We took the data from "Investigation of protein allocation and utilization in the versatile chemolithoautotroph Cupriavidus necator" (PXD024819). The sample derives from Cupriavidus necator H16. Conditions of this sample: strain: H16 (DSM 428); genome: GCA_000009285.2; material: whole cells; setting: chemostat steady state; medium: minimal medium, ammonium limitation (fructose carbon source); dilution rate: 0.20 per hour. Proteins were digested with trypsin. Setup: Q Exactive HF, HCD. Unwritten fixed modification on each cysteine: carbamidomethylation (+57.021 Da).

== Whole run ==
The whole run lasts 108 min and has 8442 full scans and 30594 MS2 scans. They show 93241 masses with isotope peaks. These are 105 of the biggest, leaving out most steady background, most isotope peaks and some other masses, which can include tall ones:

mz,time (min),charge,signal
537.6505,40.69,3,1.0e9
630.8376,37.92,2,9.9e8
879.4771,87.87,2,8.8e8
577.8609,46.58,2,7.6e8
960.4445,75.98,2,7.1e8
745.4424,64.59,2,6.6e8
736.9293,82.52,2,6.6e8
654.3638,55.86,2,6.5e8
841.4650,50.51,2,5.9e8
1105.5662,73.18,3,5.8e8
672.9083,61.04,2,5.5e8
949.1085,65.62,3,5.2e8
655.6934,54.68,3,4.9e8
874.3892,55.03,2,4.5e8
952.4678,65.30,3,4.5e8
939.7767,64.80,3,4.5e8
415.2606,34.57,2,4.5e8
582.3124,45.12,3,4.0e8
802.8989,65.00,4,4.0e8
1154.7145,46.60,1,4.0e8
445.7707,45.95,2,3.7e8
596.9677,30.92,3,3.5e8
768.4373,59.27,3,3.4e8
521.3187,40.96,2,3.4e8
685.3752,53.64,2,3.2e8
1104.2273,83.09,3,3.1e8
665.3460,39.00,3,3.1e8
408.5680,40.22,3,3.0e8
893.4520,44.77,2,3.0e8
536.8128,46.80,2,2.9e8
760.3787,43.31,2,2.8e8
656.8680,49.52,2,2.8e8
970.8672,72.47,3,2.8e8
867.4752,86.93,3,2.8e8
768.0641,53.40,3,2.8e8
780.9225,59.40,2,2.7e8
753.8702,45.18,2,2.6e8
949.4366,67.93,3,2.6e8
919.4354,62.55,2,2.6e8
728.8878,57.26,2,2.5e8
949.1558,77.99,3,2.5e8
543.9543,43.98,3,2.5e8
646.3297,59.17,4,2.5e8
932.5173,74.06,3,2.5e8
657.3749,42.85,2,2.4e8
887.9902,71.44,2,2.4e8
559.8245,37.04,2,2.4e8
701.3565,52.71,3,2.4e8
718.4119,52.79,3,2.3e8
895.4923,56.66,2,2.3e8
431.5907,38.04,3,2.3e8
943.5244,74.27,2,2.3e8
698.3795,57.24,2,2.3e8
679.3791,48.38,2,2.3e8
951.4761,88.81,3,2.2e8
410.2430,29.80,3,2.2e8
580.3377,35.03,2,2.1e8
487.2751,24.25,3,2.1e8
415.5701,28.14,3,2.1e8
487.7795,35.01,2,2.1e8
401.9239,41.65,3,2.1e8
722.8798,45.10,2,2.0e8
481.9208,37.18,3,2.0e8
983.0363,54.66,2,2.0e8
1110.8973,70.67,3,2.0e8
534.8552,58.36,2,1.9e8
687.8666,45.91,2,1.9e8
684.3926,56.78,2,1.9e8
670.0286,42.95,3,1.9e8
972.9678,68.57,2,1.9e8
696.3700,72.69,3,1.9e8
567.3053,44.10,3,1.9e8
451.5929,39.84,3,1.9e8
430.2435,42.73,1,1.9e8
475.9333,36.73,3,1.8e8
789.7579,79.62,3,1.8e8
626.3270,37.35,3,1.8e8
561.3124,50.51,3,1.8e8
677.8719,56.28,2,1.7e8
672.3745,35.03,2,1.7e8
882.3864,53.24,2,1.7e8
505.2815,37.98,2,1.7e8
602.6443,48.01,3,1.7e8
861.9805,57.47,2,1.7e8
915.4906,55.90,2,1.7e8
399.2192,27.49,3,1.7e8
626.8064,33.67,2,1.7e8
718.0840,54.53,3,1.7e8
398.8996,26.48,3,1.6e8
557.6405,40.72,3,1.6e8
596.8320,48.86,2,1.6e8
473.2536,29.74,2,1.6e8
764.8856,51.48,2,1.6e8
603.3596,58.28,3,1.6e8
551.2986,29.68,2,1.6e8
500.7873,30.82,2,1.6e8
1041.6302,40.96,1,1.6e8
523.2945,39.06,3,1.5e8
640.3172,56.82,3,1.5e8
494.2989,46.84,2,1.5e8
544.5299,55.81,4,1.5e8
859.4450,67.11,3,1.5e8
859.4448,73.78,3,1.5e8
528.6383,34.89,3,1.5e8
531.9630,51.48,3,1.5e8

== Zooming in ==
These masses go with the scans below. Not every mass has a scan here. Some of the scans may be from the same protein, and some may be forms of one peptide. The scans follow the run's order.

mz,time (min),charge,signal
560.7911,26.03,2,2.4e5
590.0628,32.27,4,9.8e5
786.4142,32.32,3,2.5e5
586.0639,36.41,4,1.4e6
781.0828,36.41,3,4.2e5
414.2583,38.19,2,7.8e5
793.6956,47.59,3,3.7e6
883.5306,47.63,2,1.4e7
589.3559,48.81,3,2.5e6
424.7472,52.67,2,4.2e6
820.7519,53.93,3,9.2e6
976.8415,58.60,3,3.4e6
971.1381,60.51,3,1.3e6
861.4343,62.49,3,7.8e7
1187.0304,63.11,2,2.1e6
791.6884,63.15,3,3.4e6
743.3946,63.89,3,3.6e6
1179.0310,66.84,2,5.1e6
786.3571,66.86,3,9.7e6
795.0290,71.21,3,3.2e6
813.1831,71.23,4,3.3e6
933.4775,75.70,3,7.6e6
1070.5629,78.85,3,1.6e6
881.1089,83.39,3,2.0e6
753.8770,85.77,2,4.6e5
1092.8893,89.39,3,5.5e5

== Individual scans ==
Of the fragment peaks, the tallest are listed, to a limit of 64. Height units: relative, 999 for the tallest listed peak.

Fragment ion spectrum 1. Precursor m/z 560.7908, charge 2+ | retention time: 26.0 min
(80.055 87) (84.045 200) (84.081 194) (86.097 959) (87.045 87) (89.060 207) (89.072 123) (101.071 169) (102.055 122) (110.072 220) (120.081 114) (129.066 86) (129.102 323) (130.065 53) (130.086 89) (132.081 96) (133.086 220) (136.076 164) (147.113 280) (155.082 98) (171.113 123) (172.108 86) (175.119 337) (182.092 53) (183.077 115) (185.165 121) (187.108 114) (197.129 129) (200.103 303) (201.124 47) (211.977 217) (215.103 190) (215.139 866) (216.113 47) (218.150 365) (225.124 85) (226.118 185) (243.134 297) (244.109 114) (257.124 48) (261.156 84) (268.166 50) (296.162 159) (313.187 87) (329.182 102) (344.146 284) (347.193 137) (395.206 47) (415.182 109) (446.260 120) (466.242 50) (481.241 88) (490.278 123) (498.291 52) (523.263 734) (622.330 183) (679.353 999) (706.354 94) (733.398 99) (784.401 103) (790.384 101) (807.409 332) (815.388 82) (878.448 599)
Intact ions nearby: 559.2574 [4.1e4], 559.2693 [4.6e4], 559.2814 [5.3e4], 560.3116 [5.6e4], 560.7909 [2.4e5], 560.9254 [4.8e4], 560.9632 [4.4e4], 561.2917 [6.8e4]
Peak labels: 84.045: Imm-E-H2O | 86.097: Imm-L/I | 101.071: Imm-Q | 102.055: a(1) | 136.076: Imm-Y | 172.108: internal AQ-CO | 175.119: y(1) | 200.103: internal AQ | 215.139: a(2) | 225.124: b(2)-H2O | 243.134: b(2) | 257.124: internal AQG | 296.162: b(3)-H2O | 313.187: internal IAQ | 466.242: y(4) | 481.241: b(5)-H2O | 523.263: y(5) | 622.330: y(6) | 679.353: y(7) | 790.384: y(8)-NH3 | 807.409: y(8) | 878.448: y(9)
Proposed peptides:
  EIAQGVGGYAR 99%

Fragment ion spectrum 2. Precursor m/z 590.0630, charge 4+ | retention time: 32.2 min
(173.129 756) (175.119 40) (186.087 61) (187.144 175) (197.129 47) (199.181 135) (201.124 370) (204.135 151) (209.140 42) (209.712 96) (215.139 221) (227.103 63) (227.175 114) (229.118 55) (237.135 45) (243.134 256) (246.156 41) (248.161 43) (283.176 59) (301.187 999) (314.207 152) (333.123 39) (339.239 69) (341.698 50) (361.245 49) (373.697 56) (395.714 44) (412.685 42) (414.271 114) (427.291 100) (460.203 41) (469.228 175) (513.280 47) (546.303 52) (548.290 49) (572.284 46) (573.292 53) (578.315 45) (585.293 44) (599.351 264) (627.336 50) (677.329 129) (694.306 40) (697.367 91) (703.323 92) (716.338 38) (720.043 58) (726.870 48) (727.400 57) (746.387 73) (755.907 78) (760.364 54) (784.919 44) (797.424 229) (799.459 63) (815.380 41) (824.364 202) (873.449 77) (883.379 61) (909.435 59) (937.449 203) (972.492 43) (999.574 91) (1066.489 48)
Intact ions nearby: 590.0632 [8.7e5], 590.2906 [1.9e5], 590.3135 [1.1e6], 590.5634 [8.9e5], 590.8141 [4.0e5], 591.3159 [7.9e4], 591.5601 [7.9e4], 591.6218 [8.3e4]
Peak labels: 173.129: a(2) | 186.087: internal GQ | 199.181: internal IL-CO | 201.124: b(2) | 204.135: y(2) | 227.103: internal PE | 227.175: internal IL | 229.118: internal EV | 283.176: y(3)-H2O | 301.187: y(3) | 314.207: b(3) | 333.123: internal M(+15.99)GQ | 341.698: y(7)-CH4SO++ | 373.697: y(7)++ | 414.271: y(4) | 427.291: b(4) | 599.351: y(6) | 727.400: b(14)++ | 746.387: y(7) | 755.907: b(15)++ | 797.424: b(16)-H2O++ | 909.435: y(18)++ | 972.492: b(19)++ | 999.574: b(10)
Proposed peptides:
  TVILIGHAGHPEVEGTM(+15.99)GQIPGK 99%
Probably mixed in: LEIM(+15.99)EACGIK/2 at m/z 590.29, with 243.134: b(2) | 548.290: y(5) | 677.329: y(6) | 824.364: y(7) | 937.449: y(8) | 1066.489: y(9)

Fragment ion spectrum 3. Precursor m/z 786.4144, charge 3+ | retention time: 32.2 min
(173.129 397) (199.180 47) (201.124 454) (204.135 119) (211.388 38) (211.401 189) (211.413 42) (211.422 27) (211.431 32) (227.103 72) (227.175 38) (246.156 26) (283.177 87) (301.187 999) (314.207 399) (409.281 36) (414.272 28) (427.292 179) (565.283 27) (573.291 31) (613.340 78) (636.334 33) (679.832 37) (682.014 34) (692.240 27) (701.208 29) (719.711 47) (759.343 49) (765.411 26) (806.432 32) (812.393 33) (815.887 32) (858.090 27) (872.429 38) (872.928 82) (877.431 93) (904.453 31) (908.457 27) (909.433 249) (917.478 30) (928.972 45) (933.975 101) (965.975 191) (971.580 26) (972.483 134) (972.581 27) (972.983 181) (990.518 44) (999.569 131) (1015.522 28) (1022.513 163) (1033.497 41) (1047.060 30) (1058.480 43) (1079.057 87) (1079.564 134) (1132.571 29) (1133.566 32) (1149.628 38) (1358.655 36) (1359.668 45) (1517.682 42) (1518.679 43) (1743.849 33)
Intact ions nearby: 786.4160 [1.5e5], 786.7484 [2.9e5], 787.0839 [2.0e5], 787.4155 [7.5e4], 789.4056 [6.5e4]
Same neutral mass as scan 2, in a different charge state and at about the same time. Recurring here: that scan's b(3), b(4), b(10), b(19)++, y(2), y(3), y(4) and y(18)++.
Peak labels: 173.129: a(2) | 199.180: internal IL-CO | 201.124: b(2) | 204.135: y(2) | 227.103: internal PE | 227.175: internal IL | 283.177: y(3)-H2O | 301.187: y(3) | 314.207: b(3) | 409.281: b(4)-H2O | 414.272: y(4) | 427.292: b(4) | 613.340: b(12)++ | 679.832: y(13)++ | 682.014: y(20)+++ | 719.711: y(21)+++ | 806.432: b(16)++ | 812.393: y(16)++ | 877.431: y(18)-CH4SO++ | 904.453: y(9) | 908.457: b(18)++ | 909.433: y(18)++ | 933.975: y(19)-CH4SO++ | 965.975: y(19)++ | 971.580: a(10) | 972.483: b(19)++ | 972.581: a(10) iso1 | 972.983: b(19)++ iso1 | 990.518: y(20)-CH4SO++ | 999.569: b(10) | 1022.513: y(20)++ | 1033.497: y(10) | 1047.060: y(21)-CH4SO++ | 1079.057: y(21)++ | 1079.564: y(21)++ iso1 | 1132.571: y(11) | 1133.566: y(11) iso1 | 1358.655: y(13) | 1359.668: y(13) iso1
Proposed peptides:
  TVILIGHAGHPEVEGTM(+15.99)GQIPGK 99%

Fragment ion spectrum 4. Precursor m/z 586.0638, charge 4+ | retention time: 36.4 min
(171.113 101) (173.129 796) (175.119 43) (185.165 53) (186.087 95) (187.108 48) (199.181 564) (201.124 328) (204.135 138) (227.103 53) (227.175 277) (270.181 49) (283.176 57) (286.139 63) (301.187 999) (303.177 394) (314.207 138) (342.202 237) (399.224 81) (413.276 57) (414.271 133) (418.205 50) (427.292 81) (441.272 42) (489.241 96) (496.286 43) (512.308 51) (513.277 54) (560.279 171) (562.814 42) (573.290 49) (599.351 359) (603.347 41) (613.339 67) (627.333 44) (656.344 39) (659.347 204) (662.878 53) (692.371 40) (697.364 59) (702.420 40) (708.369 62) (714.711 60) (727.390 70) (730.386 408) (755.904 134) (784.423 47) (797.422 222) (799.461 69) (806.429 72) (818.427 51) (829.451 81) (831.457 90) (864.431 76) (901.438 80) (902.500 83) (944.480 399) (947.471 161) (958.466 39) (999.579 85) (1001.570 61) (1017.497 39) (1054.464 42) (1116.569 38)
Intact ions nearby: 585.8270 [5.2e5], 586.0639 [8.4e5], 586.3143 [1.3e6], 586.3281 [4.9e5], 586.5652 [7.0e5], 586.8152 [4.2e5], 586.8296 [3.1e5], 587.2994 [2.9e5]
Relative to scan 3, this peptide measures about 16.00 Da lighter. The peaks in common include that scan's b(3), b(4), b(10), b(12)++, b(16)++, y(2), y(3) and y(4). Shifted by that mass, divided by the ion's charge: scan 3's y(10) to 1017.497, y(11) to 1116.569, y(18)++ to 901.438.
Peak labels: 171.113: internal IG | 173.129: a(2) | 186.087: internal GQ | 187.108: y(2)-NH3 | 199.181: internal IL-CO | 201.124: b(2) | 204.135: y(2) | 227.103: internal PE | 227.175: internal IL | 283.176: y(3)-H2O | 286.139: internal VEG | 301.187: y(3) | 314.207: b(3) | 414.271: y(4) | 427.292: b(4) | 599.351: y(6) | 613.339: b(12)++ | 662.878: b(13)++ | 727.390: b(14)++ | 730.386: y(7) | 755.904: b(15)++ | 797.422: b(16)-H2O++ | 806.429: b(16)++ | 901.438: y(18)++ | 999.579: b(10) | 1017.497: y(10) | 1116.569: y(11)
Proposed peptides:
  TVILIGHAGHPEVEGTMGQIPGK 99%

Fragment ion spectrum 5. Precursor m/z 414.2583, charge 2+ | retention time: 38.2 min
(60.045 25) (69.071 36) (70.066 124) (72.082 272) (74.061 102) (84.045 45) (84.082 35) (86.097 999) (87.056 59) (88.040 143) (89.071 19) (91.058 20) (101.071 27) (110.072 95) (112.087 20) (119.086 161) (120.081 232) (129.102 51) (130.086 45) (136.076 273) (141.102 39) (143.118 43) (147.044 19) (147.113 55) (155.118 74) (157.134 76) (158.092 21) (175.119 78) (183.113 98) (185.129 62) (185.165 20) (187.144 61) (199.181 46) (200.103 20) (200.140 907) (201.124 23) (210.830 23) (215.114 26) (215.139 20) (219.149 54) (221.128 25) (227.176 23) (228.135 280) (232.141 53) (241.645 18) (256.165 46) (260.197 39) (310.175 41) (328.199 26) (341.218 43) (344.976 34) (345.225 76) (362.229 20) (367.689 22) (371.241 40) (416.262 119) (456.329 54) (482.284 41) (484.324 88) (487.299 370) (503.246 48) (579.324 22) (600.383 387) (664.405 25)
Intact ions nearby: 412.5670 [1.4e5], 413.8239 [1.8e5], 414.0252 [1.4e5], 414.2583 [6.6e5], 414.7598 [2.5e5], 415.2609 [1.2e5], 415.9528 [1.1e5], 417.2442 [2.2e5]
Peak labels: 86.097: Imm-L/I | 87.056: a(1) | 112.087: Imm-R-NH3 | 157.134: internal IA-CO | 158.092: y(1)-NH3 | 175.119: y(1) | 185.129: internal IA | 199.181: internal II-CO | 200.140: a(2) | 215.114: y(2)-NH3 | 227.176: internal II | 228.135: b(2) | 232.141: y(2) | 256.165: internal IAA | 328.199: y(3)-NH3 | 341.218: b(3) | 345.225: y(3) | 416.262: y(4) | 487.299: y(5) | 600.383: y(6)
Proposed peptides:
  NIIAALGR 99%

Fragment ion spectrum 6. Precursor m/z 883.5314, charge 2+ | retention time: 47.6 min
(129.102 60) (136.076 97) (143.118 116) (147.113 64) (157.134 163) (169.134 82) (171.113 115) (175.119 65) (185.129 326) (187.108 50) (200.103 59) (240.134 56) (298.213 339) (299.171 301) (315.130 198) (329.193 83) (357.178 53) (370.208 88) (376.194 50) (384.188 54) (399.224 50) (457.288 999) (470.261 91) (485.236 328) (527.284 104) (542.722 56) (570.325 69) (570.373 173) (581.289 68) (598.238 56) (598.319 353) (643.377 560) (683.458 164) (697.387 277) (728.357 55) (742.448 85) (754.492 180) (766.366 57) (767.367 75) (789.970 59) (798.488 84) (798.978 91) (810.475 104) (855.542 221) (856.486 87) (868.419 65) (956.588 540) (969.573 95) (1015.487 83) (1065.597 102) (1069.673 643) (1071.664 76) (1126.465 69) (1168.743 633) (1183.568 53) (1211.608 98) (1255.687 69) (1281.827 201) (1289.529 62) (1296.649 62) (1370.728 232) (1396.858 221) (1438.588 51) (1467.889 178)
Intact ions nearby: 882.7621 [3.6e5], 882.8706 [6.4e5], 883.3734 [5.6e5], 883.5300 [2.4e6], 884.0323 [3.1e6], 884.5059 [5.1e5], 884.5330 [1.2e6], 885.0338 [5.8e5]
Peak labels: 129.102: y(1)-H2O | 143.118: a(2) | 147.113: y(1) | 157.134: internal AL-CO | 171.113: b(2) | 185.129: internal AL | 200.103: internal QA | 298.213: internal ALI | 299.171: b(3) | 315.130: internal QAD | 370.208: b(4) | 399.224: internal ADIV | 457.288: y(4) | 485.236: b(5) | 570.325: a(6) | 570.373: y(5) | 581.289: b(6)-NH3 | 598.319: b(6) | 683.458: y(6) | 697.387: b(7) | 754.492: y(7) | 789.970: y(15)-NH3++ | 810.475: b(8) | 855.542: y(8) | 956.588: y(9) | 1065.597: b(11)-H2O | 1069.673: y(10) | 1168.743: y(11) | 1281.827: y(12) | 1396.858: y(13) | 1467.889: y(14)
Proposed peptides:
  AVQADIVITTALIPGRK 99%

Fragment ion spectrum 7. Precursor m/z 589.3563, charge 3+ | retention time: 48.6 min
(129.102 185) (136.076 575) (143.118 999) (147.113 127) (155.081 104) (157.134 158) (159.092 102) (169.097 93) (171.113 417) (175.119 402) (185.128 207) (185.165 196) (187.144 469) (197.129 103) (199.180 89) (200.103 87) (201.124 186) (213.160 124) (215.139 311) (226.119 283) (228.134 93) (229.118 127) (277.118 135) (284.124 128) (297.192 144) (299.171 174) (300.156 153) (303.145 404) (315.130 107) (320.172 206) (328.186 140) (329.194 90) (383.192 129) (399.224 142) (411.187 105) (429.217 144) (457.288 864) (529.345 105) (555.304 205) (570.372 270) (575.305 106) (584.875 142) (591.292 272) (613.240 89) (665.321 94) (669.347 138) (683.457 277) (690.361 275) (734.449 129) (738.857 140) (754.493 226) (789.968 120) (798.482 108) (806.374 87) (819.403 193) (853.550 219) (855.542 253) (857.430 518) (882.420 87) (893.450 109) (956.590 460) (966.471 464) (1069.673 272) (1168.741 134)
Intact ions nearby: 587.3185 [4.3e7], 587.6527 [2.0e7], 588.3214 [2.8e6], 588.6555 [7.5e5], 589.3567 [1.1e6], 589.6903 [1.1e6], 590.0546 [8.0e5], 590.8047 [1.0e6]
The same neutral mass as scan 6, at another charge. The peaks in common include that scan's y(4), y(5), y(6), y(7), y(8), y(9), y(10) and y(11).
Peak labels: 129.102: y(1)-H2O | 143.118: a(2) | 147.113: y(1) | 171.113: b(2) | 299.171: b(3) | 300.156: internal ADI | 315.130: internal QAD | 328.186: internal DIV | 399.224: internal ADIV | 457.288: y(4) | 570.372: y(5) | 584.875: y(11)++ | 683.457: y(6) | 734.449: y(14)++ | 754.493: y(7) | 789.968: y(15)-NH3++ | 798.482: y(15)++ | 855.542: y(8) | 956.590: y(9) | 1069.673: y(10) | 1168.741: y(11)
Proposed peptides:
  AVQADIVITTALIPGRK 99%

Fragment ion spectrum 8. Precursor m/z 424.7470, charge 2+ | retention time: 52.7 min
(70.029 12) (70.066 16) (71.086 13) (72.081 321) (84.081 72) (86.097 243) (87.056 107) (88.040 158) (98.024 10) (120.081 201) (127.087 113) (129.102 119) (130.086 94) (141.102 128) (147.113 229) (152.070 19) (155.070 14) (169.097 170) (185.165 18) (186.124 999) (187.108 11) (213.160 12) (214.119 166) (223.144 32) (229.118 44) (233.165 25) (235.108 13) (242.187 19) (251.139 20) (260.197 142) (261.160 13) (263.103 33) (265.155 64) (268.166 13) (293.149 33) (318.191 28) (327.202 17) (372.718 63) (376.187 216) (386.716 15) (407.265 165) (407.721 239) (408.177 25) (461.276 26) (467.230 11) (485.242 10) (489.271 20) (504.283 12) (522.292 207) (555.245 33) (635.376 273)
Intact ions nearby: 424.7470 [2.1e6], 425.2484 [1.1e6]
Peak labels: 72.081: Imm-V | 84.081: Imm-K-NH3 | 86.097: Imm-L/I | 87.056: a(1) | 88.040: Imm-D | 120.081: Imm-F | 129.102: y(1)-H2O | 130.086: y(1)-NH3 | 147.113: y(1) | 185.165: internal VL-CO | 186.124: a(2) | 213.160: internal VL | 214.119: b(2) | 229.118: internal LD | 233.165: internal FL-CO | 235.108: internal DF-CO | 242.187: y(2)-H2O | 260.197: y(2) | 261.160: internal FL | 263.103: internal DF | 318.191: y(5)++ | 327.202: b(3) | 376.187: internal LDF | 407.265: y(3) | 489.271: internal LDFL | 504.283: y(4)-H2O | 522.292: y(4) | 635.376: y(5)
Proposed peptides:
  NVLDFLK 99%

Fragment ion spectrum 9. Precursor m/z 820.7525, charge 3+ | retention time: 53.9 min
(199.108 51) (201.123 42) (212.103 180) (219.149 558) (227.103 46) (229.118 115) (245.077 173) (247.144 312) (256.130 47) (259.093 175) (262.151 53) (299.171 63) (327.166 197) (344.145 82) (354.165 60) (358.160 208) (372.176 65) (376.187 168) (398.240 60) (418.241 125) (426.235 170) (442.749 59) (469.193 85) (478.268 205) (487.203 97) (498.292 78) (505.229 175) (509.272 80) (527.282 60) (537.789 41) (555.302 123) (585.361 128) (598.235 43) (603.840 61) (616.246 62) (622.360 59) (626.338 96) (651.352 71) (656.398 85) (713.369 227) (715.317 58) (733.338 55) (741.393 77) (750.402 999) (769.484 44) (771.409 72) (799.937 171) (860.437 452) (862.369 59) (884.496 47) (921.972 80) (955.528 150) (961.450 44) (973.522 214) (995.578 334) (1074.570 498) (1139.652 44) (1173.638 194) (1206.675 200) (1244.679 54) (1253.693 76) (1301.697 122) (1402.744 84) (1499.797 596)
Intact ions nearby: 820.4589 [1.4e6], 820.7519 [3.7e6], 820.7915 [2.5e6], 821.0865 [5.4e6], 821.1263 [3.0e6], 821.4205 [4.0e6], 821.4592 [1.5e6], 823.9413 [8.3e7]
Peak labels: 199.108: internal PT | 201.123: internal VT | 219.149: a(2) | 229.118: internal VE | 245.077: internal DE | 247.144: b(2) | 256.130: internal PTG | 259.093: internal EE | 262.151: y(2) | 327.166: internal PTGA | 344.145: internal DEV | 354.165: internal EEL-H2O | 358.160: internal VEE | 372.176: internal EEL | 376.187: b(3) | 418.241: y(4) | 426.235: internal PTGAV | 487.203: internal EELD | 505.229: b(4) | 527.282: internal PTGAVT | 537.789: y(10)++ | 555.302: y(5) | 626.338: y(6) | 651.352: y(13)++ | 713.369: y(7) | 733.338: b(6) | 741.393: y(15)-H2O++ | 750.402: y(15)++ | 799.937: y(16)++ | 860.437: y(8) | 921.972: y(18)++ | 961.450: b(8) | 973.522: y(9) | 1074.570: y(10) | 1173.638: y(11) | 1244.679: y(12) | 1301.697: y(13) | 1402.744: y(14) | 1499.797: y(15)
Proposed peptides:
  FVEELDEVPTGAVTIFSAHGVSR 99%
Probably mixed in: M(+15.99)ADKPLVLALANPNPEIAPELVK/3 at m/z 820.46, with 585.361: y(5) | 656.398: y(6) | 769.484: y(7) | 771.409: b(7) | 884.496: b(8) | 955.528: b(9) | 995.578: y(9) | 1139.652: b(11) | 1206.675: y(11) | 1253.693: b(12)

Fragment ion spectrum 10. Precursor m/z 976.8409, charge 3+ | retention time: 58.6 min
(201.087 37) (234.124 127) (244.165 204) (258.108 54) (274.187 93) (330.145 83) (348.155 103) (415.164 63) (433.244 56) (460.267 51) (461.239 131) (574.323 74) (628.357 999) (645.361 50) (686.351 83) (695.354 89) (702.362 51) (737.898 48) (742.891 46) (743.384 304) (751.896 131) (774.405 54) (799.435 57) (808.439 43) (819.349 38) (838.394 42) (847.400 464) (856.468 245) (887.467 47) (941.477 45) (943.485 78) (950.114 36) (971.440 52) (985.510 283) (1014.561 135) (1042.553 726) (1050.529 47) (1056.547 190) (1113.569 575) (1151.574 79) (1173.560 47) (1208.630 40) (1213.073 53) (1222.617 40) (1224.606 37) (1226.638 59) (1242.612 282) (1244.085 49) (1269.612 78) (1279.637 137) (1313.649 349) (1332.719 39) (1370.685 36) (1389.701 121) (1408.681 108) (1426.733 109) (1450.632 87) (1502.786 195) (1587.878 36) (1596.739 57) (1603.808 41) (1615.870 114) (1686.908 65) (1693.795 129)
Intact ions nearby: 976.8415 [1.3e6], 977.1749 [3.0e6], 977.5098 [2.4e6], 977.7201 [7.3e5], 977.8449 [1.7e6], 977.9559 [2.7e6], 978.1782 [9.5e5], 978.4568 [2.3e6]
Peak labels: 201.087: internal AE | 258.108: internal AEG | 274.187: y(2) | 330.145: internal PSY-H2O | 348.155: internal PSY | 460.267: y(3) | 461.239: internal PSYL | 574.323: internal PSYLI | 628.357: y(5) | 645.361: internal PSYLIA | 686.351: b(13)-H2O++ | 695.354: b(13)++ | 742.891: b(14)-H2O++ | 743.384: y(6) | 751.896: b(14)++ | 799.435: b(7) | 808.439: b(15)++ | 856.468: y(7) | 943.485: b(9) | 985.510: y(8) | 1014.561: a(10) | 1042.553: b(10) | 1056.547: y(9) | 1113.569: y(10) | 1208.630: b(12)-H2O | 1224.606: y(11)-H2O | 1226.638: b(12) | 1242.612: y(11) | 1313.649: y(12) | 1389.701: b(13) | 1426.733: y(13) | 1502.786: b(14) | 1587.878: a(15) | 1615.870: b(15) | 1686.908: b(16)
Proposed peptides:
  LREIGTESGVPSYLIAEGAELDPAWVR 99%

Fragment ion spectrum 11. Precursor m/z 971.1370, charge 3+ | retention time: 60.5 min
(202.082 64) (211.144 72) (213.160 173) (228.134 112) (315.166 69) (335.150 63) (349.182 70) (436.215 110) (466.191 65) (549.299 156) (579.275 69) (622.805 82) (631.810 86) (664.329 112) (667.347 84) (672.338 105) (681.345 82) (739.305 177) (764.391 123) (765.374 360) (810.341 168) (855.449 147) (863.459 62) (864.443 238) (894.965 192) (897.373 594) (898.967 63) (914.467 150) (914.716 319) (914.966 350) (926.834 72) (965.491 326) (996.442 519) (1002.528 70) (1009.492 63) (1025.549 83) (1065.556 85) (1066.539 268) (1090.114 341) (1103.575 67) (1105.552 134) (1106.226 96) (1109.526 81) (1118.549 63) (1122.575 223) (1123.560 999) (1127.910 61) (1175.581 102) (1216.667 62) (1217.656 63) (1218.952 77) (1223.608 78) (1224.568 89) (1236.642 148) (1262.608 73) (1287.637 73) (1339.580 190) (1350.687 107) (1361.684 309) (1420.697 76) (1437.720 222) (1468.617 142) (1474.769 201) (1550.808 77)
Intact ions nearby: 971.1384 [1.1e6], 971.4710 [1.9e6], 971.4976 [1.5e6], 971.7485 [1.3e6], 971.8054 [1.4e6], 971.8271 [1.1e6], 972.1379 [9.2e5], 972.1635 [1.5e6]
Peak labels: 213.160: b(2) | 335.150: y(2) | 466.191: y(3) | 579.275: y(4) | 739.305: y(5) | 810.341: y(6) | 855.449: b(8) | 897.373: y(7) | 996.442: y(8) | 1002.528: b(9) | 1103.575: b(10) | 1109.526: y(9) | 1216.667: b(11) | 1223.608: b(22)++ | 1339.580: y(11) | 1468.617: y(12)
Proposed peptides:
  LVVDKDGQFTLNLEDDIVSACLMCR 99%

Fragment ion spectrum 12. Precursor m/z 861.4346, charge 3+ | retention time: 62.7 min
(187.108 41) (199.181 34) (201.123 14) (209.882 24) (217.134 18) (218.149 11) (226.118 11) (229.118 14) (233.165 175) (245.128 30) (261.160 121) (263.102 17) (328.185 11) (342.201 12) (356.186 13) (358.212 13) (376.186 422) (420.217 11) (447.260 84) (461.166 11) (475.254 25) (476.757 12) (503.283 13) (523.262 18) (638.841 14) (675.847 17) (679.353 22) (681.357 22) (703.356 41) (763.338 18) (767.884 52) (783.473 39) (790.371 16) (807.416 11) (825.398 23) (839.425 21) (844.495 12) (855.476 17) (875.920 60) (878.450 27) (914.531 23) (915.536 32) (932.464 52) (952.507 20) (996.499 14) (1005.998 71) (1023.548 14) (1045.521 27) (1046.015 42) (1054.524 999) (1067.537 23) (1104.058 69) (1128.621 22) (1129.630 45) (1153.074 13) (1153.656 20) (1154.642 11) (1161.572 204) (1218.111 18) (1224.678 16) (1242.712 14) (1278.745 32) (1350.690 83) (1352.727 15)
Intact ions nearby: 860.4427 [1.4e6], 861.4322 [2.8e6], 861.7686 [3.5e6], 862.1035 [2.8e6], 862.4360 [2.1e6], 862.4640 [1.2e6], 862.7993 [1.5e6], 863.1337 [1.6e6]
Relative to scan 1, the neutral mass is about 1461.71 Da heavier. Shared peaks include that scan's y(5), y(7), y(8) and y(9).
Peak labels: 201.123: internal LD-CO | 217.134: internal PF-CO | 229.118: internal LD | 233.165: a(2) | 245.128: internal PF | 261.160: b(2) | 328.185: internal LDV | 358.212: internal PFL | 376.186: b(3) | 447.260: a(4) | 475.254: b(4) | 523.262: y(5) | 638.841: y(12)++ | 679.353: y(7) | 703.356: y(13)++ | 767.884: y(14)++ | 807.416: y(8) | 825.398: y(15)++ | 875.920: y(16)++ | 878.450: y(9) | 932.464: y(17)++ | 1005.998: y(18)++ | 1045.521: y(19)-H2O++ | 1046.015: y(19)-NH3++ | 1054.524: y(19)++ | 1104.058: y(20)++ | 1161.572: y(21)++ | 1218.111: y(22)++
Proposed peptides:
  FLDVPFLTDEEREIAQGVGGYAR 70%
  FLDVPFITDEEREIAQGVGGYAR 30%

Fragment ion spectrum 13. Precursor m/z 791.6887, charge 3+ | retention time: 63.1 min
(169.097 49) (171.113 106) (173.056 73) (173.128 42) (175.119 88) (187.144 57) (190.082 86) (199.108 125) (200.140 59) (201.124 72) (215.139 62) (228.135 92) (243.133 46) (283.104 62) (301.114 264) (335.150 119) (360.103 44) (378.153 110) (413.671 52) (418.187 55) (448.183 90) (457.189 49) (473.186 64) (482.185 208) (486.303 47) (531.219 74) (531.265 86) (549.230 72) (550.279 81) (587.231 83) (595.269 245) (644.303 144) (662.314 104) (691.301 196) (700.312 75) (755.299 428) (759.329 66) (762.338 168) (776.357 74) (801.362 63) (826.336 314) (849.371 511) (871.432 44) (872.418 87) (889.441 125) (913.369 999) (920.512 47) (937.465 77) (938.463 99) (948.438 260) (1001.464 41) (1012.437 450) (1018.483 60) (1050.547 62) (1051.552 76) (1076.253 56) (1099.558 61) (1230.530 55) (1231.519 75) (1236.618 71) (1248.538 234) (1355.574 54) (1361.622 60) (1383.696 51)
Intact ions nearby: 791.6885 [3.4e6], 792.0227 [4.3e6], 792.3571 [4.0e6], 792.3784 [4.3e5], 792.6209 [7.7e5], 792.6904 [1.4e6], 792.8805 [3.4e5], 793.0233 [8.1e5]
Peak labels: 173.056: b(2) | 175.119: y(1) | 187.144: internal TL-CO | 200.140: internal LN-CO | 215.139: internal TL | 228.135: internal LN | 243.133: internal LE | 283.104: b(3)-H2O | 301.114: b(3) | 335.150: y(2) | 360.103: internal EDD | 378.153: y(5)++ | 413.671: y(6)++ | 418.187: y(3)-CH4SO | 448.183: b(4) | 457.189: y(7)++ | 473.186: internal LEDD | 482.185: y(3) | 531.219: b(5)-H2O | 549.230: b(5) | 595.269: y(4) | 644.303: b(6)-H2O | 662.314: b(6) | 691.301: y(5)-CH4SO | 755.299: y(5) | 759.329: b(7)-NH3 | 762.338: y(6)-CH4SO | 776.357: b(7) | 826.336: y(6) | 849.371: y(7)-CH4SO | 871.432: b(8)-H2O | 872.418: b(8)-NH3 | 889.441: b(8) | 913.369: y(7) | 948.438: y(8)-CH4SO | 1001.464: b(9)-NH3 | 1012.437: y(8) | 1018.483: b(9) | 1230.530: b(11)-H2O | 1231.519: b(11)-NH3 | 1248.538: b(11) | 1355.574: y(11) | 1361.622: b(12)
Proposed peptides:
  DGQFTLNLEDDIVSACLM(+15.99)CR 99%

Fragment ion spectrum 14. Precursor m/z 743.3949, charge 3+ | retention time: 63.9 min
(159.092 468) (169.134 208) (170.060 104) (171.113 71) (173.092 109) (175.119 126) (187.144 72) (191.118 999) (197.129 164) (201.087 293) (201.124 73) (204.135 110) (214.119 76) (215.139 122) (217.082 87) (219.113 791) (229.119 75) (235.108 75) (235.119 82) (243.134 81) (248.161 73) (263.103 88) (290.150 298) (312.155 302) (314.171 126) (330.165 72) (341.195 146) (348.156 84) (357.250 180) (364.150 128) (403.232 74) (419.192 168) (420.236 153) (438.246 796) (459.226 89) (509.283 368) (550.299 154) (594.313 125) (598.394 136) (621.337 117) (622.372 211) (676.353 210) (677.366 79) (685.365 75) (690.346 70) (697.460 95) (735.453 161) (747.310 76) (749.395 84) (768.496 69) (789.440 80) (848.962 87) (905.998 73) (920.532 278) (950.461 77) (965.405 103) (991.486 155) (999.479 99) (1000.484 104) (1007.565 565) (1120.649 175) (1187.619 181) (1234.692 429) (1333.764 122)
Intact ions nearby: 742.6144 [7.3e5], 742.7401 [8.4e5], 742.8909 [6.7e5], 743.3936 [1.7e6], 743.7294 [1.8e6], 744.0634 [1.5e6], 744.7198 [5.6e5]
Peak labels: 173.092: internal AE-CO | 187.144: internal LT-CO | 191.118: a(2) | 197.129: internal LT-H2O | 201.087: internal AE | 201.124: internal LS | 204.135: y(2) | 214.119: internal VN | 215.139: internal LT | 217.082: internal TD | 219.113: b(2) | 235.108: internal DF-CO | 235.119: internal PH | 243.134: internal EL | 263.103: internal DF | 290.150: b(3) | 312.155: internal LTD-H2O | 314.171: internal AEL | 330.165: internal LTD | 341.195: y(3) | 348.156: internal FAE | 364.150: internal TDF | 419.192: b(4) | 420.236: y(4)-H2O | 438.246: y(4) | 509.283: y(5) | 622.372: y(6) | 735.453: y(7) | 848.962: y(16)++ | 920.532: y(9) | 1007.565: y(10) | 1120.649: y(11) | 1234.692: y(12) | 1333.764: y(13)
Proposed peptides:
  AFAELTDFVNLSGQLLAPHGK 99%

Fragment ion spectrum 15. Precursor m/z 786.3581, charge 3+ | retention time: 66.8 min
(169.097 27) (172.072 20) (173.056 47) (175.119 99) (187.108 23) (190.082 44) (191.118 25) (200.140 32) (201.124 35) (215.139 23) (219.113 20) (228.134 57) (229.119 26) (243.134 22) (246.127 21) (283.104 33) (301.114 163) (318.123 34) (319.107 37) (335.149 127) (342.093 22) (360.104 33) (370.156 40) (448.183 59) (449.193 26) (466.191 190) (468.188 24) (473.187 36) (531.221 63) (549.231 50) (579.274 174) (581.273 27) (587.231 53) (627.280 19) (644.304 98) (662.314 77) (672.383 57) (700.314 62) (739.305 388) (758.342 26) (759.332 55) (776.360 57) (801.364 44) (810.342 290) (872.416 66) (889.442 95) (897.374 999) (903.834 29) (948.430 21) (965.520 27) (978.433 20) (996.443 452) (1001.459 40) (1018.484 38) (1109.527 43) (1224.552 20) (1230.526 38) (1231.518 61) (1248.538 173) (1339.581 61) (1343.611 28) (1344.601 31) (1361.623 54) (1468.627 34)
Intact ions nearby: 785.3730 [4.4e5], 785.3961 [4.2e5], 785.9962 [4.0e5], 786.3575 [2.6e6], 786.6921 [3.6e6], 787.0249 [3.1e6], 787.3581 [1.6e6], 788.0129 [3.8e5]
Relative to scan 13, the neutral mass is about 15.99 Da lighter. Shared peaks include scan 13's b(6), b(7), b(8), b(9), b(11), b(12), y(1) and y(2). Moved by the same mass, divided by the ion's charge: scan 13's y(3) to 466.191, y(4) to 579.274, y(5) to 739.305, y(5)++ to 370.156, y(6) to 810.342.
Peak labels: 169.097: internal VS-H2O | 173.056: b(2) | 175.119: y(1) | 187.108: internal VS | 200.140: internal LN-CO | 201.124: internal DI-CO | 215.139: internal TL | 228.134: internal LN | 229.119: internal DI | 243.134: internal LE | 283.104: b(3)-H2O | 301.114: b(3) | 318.123: y(2)-NH3 | 319.107: internal SAC | 335.149: y(2) | 342.093: internal EDD-H2O | 360.104: internal EDD | 370.156: y(5)++ | 448.183: b(4) | 449.193: y(7)++ | 466.191: y(3) | 473.187: internal LEDD | 531.221: b(5)-H2O | 549.231: b(5) | 579.274: y(4) | 644.304: b(6)-H2O | 662.314: b(6) | 739.305: y(5) | 758.342: b(7)-H2O | 759.332: b(7)-NH3 | 776.360: b(7) | 810.342: y(6) | 872.416: b(8)-NH3 | 889.442: b(8) | 897.374: y(7) | 978.433: y(8)-H2O | 996.443: y(8) | 1001.459: b(9)-NH3 | 1018.484: b(9) | 1109.527: y(9) | 1224.552: y(10) | 1230.526: b(11)-H2O | 1231.518: b(11)-NH3 | 1248.538: b(11) | 1339.581: y(11) | 1343.611: b(12)-H2O | 1344.601: b(12)-NH3 | 1361.623: b(12) | 1468.627: y(12)
Proposed peptides:
  DGQFTLNLEDDIVSACLMCR 99%

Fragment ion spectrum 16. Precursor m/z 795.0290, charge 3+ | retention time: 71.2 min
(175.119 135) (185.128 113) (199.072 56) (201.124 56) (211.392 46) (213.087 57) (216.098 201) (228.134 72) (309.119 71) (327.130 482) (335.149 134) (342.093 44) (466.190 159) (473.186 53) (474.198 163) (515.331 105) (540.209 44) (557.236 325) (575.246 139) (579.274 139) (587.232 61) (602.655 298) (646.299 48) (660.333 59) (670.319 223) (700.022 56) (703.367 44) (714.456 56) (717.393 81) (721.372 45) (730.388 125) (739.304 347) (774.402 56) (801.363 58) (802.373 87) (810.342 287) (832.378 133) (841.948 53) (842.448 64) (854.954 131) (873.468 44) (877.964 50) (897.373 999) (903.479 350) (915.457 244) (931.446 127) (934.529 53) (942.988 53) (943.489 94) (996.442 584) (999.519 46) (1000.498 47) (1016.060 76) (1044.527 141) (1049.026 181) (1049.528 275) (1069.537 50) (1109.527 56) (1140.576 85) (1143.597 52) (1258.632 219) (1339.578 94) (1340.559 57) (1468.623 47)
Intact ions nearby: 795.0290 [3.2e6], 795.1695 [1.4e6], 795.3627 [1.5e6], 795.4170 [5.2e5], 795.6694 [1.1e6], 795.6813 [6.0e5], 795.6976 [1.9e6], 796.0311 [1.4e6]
Relative to scan 15, this peptide measures about 26.01 Da heavier. Recurring here: that scan's y(4), y(5), y(6), y(7), y(8), y(9), y(11) and y(12). Shifted by that mass: that scan's b(2) to 199.072, b(3) to 327.130, b(4) to 474.198, b(5) to 575.246, b(7) to 802.373.
Peak labels: 175.119: y(1) | 199.072: b(2) | 228.134: internal LN | 309.119: b(3)-H2O | 327.130: b(3) | 335.149: y(2) | 466.190: y(3) | 473.186: internal LEDD | 474.198: b(4) | 557.236: b(5)-H2O | 575.246: b(5) | 579.274: y(4) | 670.319: b(6)-H2O | 739.304: y(5) | 802.373: b(7) | 810.342: y(6) | 897.373: y(7) | 915.457: b(8) | 996.442: y(8) | 1109.527: y(9) | 1339.578: y(11) | 1468.623: y(12)
Proposed peptides:
  (+26.02)-DGQFTLNLEDDIVSACLMCR 85%

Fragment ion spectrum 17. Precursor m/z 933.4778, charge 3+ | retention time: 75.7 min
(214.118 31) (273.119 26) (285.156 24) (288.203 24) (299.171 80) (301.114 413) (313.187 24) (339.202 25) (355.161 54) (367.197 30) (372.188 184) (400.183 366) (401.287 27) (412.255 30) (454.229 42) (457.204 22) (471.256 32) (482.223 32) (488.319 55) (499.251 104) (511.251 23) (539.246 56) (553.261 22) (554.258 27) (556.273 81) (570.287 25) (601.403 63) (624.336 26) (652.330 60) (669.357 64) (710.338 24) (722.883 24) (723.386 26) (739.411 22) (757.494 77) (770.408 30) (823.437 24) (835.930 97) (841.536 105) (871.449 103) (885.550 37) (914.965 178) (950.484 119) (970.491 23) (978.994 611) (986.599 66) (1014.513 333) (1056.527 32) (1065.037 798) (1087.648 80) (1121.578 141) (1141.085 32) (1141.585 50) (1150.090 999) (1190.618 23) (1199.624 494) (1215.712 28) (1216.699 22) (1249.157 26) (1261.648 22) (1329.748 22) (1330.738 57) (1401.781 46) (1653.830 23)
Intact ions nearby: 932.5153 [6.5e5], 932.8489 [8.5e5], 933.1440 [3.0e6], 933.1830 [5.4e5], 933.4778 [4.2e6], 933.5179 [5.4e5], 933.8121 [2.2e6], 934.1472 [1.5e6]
Peak labels: 214.118: internal NV | 273.119: a(3) | 285.156: internal ANV | 299.171: internal INA | 301.114: b(3) | 313.187: internal NVV | 372.188: a(4) | 400.183: b(4) | 412.255: internal INAL | 471.256: a(5) | 482.223: b(5)-NH3 | 499.251: b(5) | 539.246: b(6)-NH3 | 556.273: b(6) | 652.330: b(7)-NH3 | 669.357: b(7) | 722.883: y(12)++ | 723.386: y(12)++ iso1 | 770.408: b(8) | 823.437: b(9)-H2O | 835.930: y(14)++ | 841.536: y(7) | 871.449: y(15)++ | 914.965: y(16)++ | 950.484: y(17)++ | 978.994: y(18)++ | 1014.513: y(19)++ | 1056.527: b(12) | 1065.037: y(20)++ | 1121.578: y(21)++ | 1141.085: y(22)-H2O++ | 1141.585: y(22)-NH3++ | 1150.090: y(22)++ | 1190.618: y(23)-H2O++ | 1199.624: y(23)++ | 1249.157: y(24)++ | 1653.830: y(14)-NH3
Proposed peptides:
  DANVVGITAGASAPEEMVEDVINALRR at M+1 99%

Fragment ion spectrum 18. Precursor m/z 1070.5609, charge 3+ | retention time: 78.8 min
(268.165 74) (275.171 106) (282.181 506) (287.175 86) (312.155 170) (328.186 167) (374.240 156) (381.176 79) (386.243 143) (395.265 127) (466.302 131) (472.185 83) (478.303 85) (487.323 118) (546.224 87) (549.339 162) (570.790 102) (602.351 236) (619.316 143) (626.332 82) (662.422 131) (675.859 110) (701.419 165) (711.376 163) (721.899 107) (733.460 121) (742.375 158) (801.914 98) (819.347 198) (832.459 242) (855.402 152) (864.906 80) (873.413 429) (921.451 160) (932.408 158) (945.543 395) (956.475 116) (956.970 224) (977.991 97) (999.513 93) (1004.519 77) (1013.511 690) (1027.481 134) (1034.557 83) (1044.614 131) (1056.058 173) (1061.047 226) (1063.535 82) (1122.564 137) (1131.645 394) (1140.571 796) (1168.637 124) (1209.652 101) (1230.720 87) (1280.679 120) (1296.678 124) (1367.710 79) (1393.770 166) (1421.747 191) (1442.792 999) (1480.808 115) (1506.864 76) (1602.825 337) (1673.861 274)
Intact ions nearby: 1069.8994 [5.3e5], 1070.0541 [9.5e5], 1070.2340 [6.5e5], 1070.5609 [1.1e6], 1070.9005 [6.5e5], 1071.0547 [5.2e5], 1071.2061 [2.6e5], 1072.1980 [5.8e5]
Peak labels: 268.165: internal PGL | 275.171: y(2) | 282.181: internal PLA | 312.155: internal PDV | 328.186: b(3) | 374.240: y(3) | 395.265: internal LPLA | 466.302: internal PLAIA | 472.185: internal CPDV | 478.303: internal PGLPL | 487.323: y(4) | 549.339: internal PGLPLA | 602.351: y(5) | 626.332: internal PLAIAC | 701.419: y(6) | 721.899: y(13)++ | 742.375: b(9) | 801.914: y(14)++ | 832.459: y(7) | 855.402: b(10)-H2O | 873.413: b(10) | 945.543: y(8) | 1027.481: b(12) | 1034.557: y(19)++ | 1044.614: y(9) | 1122.564: b(13)-H2O | 1131.645: y(10) | 1140.571: b(13) | 1230.720: y(11) | 1421.747: b(16) | 1442.792: y(13) | 1602.825: y(14) | 1673.861: y(15)
Proposed peptides:
  VLDVGSGGGMPGLPLAIACPDVSVLMVDIVQK at M+2 90%

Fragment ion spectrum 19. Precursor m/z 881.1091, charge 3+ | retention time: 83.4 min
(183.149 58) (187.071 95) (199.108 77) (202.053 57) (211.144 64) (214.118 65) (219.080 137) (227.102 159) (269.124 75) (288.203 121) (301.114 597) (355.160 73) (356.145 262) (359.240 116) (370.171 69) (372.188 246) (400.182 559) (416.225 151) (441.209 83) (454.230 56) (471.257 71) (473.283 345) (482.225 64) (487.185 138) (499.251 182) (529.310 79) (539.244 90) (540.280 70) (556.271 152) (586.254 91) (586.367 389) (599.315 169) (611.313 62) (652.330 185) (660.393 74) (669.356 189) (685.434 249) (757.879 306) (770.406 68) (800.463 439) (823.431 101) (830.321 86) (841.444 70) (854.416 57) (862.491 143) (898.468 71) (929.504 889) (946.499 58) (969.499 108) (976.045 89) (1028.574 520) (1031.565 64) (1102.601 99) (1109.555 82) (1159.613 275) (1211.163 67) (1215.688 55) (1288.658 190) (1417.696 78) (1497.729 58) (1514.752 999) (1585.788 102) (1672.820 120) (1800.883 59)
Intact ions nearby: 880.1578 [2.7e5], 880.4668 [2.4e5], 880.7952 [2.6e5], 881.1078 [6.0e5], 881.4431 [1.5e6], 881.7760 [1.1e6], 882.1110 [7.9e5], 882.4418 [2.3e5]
Peak labels: 187.071: b(2) | 199.108: internal PE-CO | 214.118: internal NV | 227.102: internal PE | 288.203: y(2) | 301.114: b(3) | 356.145: internal PEE | 359.240: y(3) | 372.188: a(4) | 400.182: b(4) | 471.257: a(5) | 473.283: y(4) | 482.225: b(5)-NH3 | 487.185: internal PEEM | 499.251: b(5) | 539.244: b(6)-NH3 | 556.271: b(6) | 586.254: internal PEEMV | 586.367: y(5) | 652.330: b(7)-NH3 | 669.356: b(7) | 685.434: y(6) | 757.879: y(13)++ | 770.406: b(8) | 800.463: y(7) | 823.431: b(9)-H2O | 841.444: b(9) | 898.468: b(10) | 929.504: y(8) | 969.499: b(11) | 1028.574: y(9) | 1109.555: b(13)-H2O | 1159.613: y(10) | 1288.658: y(11) | 1417.696: y(12) | 1497.729: y(13)-NH3 | 1514.752: y(13) | 1585.788: y(14) | 1672.820: y(15) | 1800.883: y(17)
Proposed peptides:
  DANVVGITAGASAPEEMVEDVINALR 99%

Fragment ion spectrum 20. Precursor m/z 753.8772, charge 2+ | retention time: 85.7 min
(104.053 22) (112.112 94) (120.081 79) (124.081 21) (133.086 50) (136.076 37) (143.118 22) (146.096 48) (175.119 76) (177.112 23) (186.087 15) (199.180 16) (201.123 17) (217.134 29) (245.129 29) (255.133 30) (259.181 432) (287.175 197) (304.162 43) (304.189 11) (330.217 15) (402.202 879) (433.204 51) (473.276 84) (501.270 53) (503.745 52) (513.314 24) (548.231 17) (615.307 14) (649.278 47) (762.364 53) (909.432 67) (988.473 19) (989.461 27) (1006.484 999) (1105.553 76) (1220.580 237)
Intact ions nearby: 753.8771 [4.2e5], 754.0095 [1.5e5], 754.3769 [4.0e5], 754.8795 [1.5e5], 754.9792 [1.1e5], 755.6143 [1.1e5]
Peak labels: 120.081: Imm-F | 146.096: a(1) | 175.119: y(1) | 217.134: internal PF-CO | 245.129: internal PF | 259.181: a(2) | 287.175: b(2) | 304.162: y(2) | 402.202: b(3) | 433.204: y(3) | 473.276: a(4) | 501.270: b(4) | 503.745: y(8)++ | 548.231: y(4) | 649.278: y(5) | 762.364: y(6) | 909.432: y(7) | 988.473: y(8)-H2O | 989.461: y(8)-NH3 | 1006.484: y(8) | 1105.553: y(9) | 1220.580: y(10)
Proposed peptides:
  (+26.02)-FLDVPFLTDEER 60%
  (+26.02)-FLDVPFITDEER 25%

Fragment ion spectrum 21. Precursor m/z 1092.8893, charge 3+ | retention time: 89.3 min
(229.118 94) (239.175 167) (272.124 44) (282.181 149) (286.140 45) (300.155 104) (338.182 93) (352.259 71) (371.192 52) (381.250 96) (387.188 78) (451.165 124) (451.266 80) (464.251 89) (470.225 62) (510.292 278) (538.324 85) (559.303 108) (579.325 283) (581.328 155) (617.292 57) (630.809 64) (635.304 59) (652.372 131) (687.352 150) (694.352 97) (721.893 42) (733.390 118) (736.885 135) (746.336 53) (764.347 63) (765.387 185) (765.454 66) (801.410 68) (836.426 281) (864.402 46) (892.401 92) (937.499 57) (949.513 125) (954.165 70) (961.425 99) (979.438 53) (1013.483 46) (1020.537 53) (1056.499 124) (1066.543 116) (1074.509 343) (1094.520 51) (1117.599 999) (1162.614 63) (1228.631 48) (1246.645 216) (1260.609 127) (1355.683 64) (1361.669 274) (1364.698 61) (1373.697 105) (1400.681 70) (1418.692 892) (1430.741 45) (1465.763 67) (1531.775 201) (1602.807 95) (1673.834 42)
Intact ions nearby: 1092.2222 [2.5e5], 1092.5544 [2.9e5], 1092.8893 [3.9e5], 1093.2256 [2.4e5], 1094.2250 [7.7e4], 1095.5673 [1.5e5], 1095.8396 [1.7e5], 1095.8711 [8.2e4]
Peak labels: 229.118: b(2) | 272.124: internal EAA | 282.181: internal IPA | 286.140: b(3) | 300.155: internal VEA | 338.182: y(2) | 371.192: internal VEAA | 381.250: internal PALV | 387.188: b(4) | 451.266: y(3) | 470.225: b(5)-H2O | 510.292: internal PALVE | 559.303: y(11)++ | 579.325: y(5) | 581.328: internal PALVEA | 617.292: b(6)-H2O | 635.304: b(6) | 694.352: y(6) | 746.336: b(7)-H2O | 764.347: b(7) | 765.387: y(7) | 836.426: y(8) | 892.401: b(8) | 949.513: y(9) | 961.425: b(9)-H2O | 979.438: b(9) | 1020.537: y(10) | 1074.509: b(10)-H2O | 1117.599: y(11) | 1228.631: y(12)-H2O | 1246.645: y(12) | 1260.609: b(12) | 1355.683: b(13)-H2O | 1361.669: y(13) | 1373.697: b(13) | 1400.681: y(14)-H2O | 1418.692: y(14) | 1531.775: y(15) | 1602.807: y(16) | 1673.834: y(17)
Proposed peptides:
  DLGTTFEQSIPALVEAALGDEPALAADGALYR at M+2 99%

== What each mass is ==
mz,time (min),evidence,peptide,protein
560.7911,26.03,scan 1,EIAQGVGGYAR,pntAa3
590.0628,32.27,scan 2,TVILIGHAGHPEVEGTM(+15.99)GQIPGK,ispH
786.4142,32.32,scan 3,TVILIGHAGHPEVEGTM(+15.99)GQIPGK,ispH
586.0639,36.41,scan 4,TVILIGHAGHPEVEGTMGQIPGK,ispH
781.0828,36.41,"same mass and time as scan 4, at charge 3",TVILIGHAGHPEVEGTMGQIPGK,ispH
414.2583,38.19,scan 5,NIIAALGR,ispH
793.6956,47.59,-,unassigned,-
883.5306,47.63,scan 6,AVQADIVITTALIPGRK,pntAa3
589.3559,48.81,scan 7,AVQADIVITTALIPGRK,pntAa3
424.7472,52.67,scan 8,NVLDFLK,pntAa3
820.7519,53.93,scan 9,FVEELDEVPTGAVTIFSAHGVSR,ispH
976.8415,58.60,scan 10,LREIGTESGVPSYLIAEGAELDPAWVR,ispH
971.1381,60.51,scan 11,LVVDKDGQFTLNLEDDIVSACLMCR,pntAa3
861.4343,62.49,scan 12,FLDVPFLTDEEREIAQGVGGYAR (I or L uncertain),pntAa3
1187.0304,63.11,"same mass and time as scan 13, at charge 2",DGQFTLNLEDDIVSACLM(+15.99)CR,pntAa3
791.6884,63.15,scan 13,DGQFTLNLEDDIVSACLM(+15.99)CR,pntAa3
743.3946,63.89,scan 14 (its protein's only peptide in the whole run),AFAELTDFVNLSGQLLAPHGK,rsmG (rests on one peptide)
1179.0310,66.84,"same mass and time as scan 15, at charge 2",DGQFTLNLEDDIVSACLMCR,pntAa3
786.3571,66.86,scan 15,DGQFTLNLEDDIVSACLMCR,pntAa3
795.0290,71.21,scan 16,(+26.02)-DGQFTLNLEDDIVSACLMCR,pntAa3
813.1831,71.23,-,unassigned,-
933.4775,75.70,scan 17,DANVVGITAGASAPEEMVEDVINALRR at M+1,ispH
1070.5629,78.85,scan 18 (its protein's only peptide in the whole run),VLDVGSGGGMPGLPLAIACPDVSVLMVDIVQK at M+2,rsmG (rests on one peptide)
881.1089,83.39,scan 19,DANVVGITAGASAPEEMVEDVINALR,ispH
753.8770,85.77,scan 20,(+26.02)-FLDVPFLTDEER (I or L uncertain),pntAa3
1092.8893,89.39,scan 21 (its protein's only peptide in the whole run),DLGTTFEQSIPALVEAALGDEPALAADGALYR at M+2,Acyl-CoA dehydrogenase (Q0K3C3) (rests on one peptide)

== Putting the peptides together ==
- Scans 1, 6, 7, 8, 11, 12, 13, 15, 16 and 20: 7 peptides of NAD(P) transhydrogenase subunit alpha part 1 (pntAa3, Q0K718). These scans cover residues 210-232, 250-266 and 333-364 of its 373 residues.
- Scans 2, 3, 4, 5, 9, 10, 17 and 19: 6 peptides of 4-hydroxy-3-methylbut-2-enyl diphosphate reductase (ispH, Q0JZ73). These scans cover residues 56-78, 115-137, 173-180 and 228-281 of its 337 residues.
- Scans 14 and 18: 2 peptides of Ribosomal RNA small subunit methyltransferase G (rsmG, Q0K5L7). These scans cover residues 87-118 and 158-178 of its 233 residues.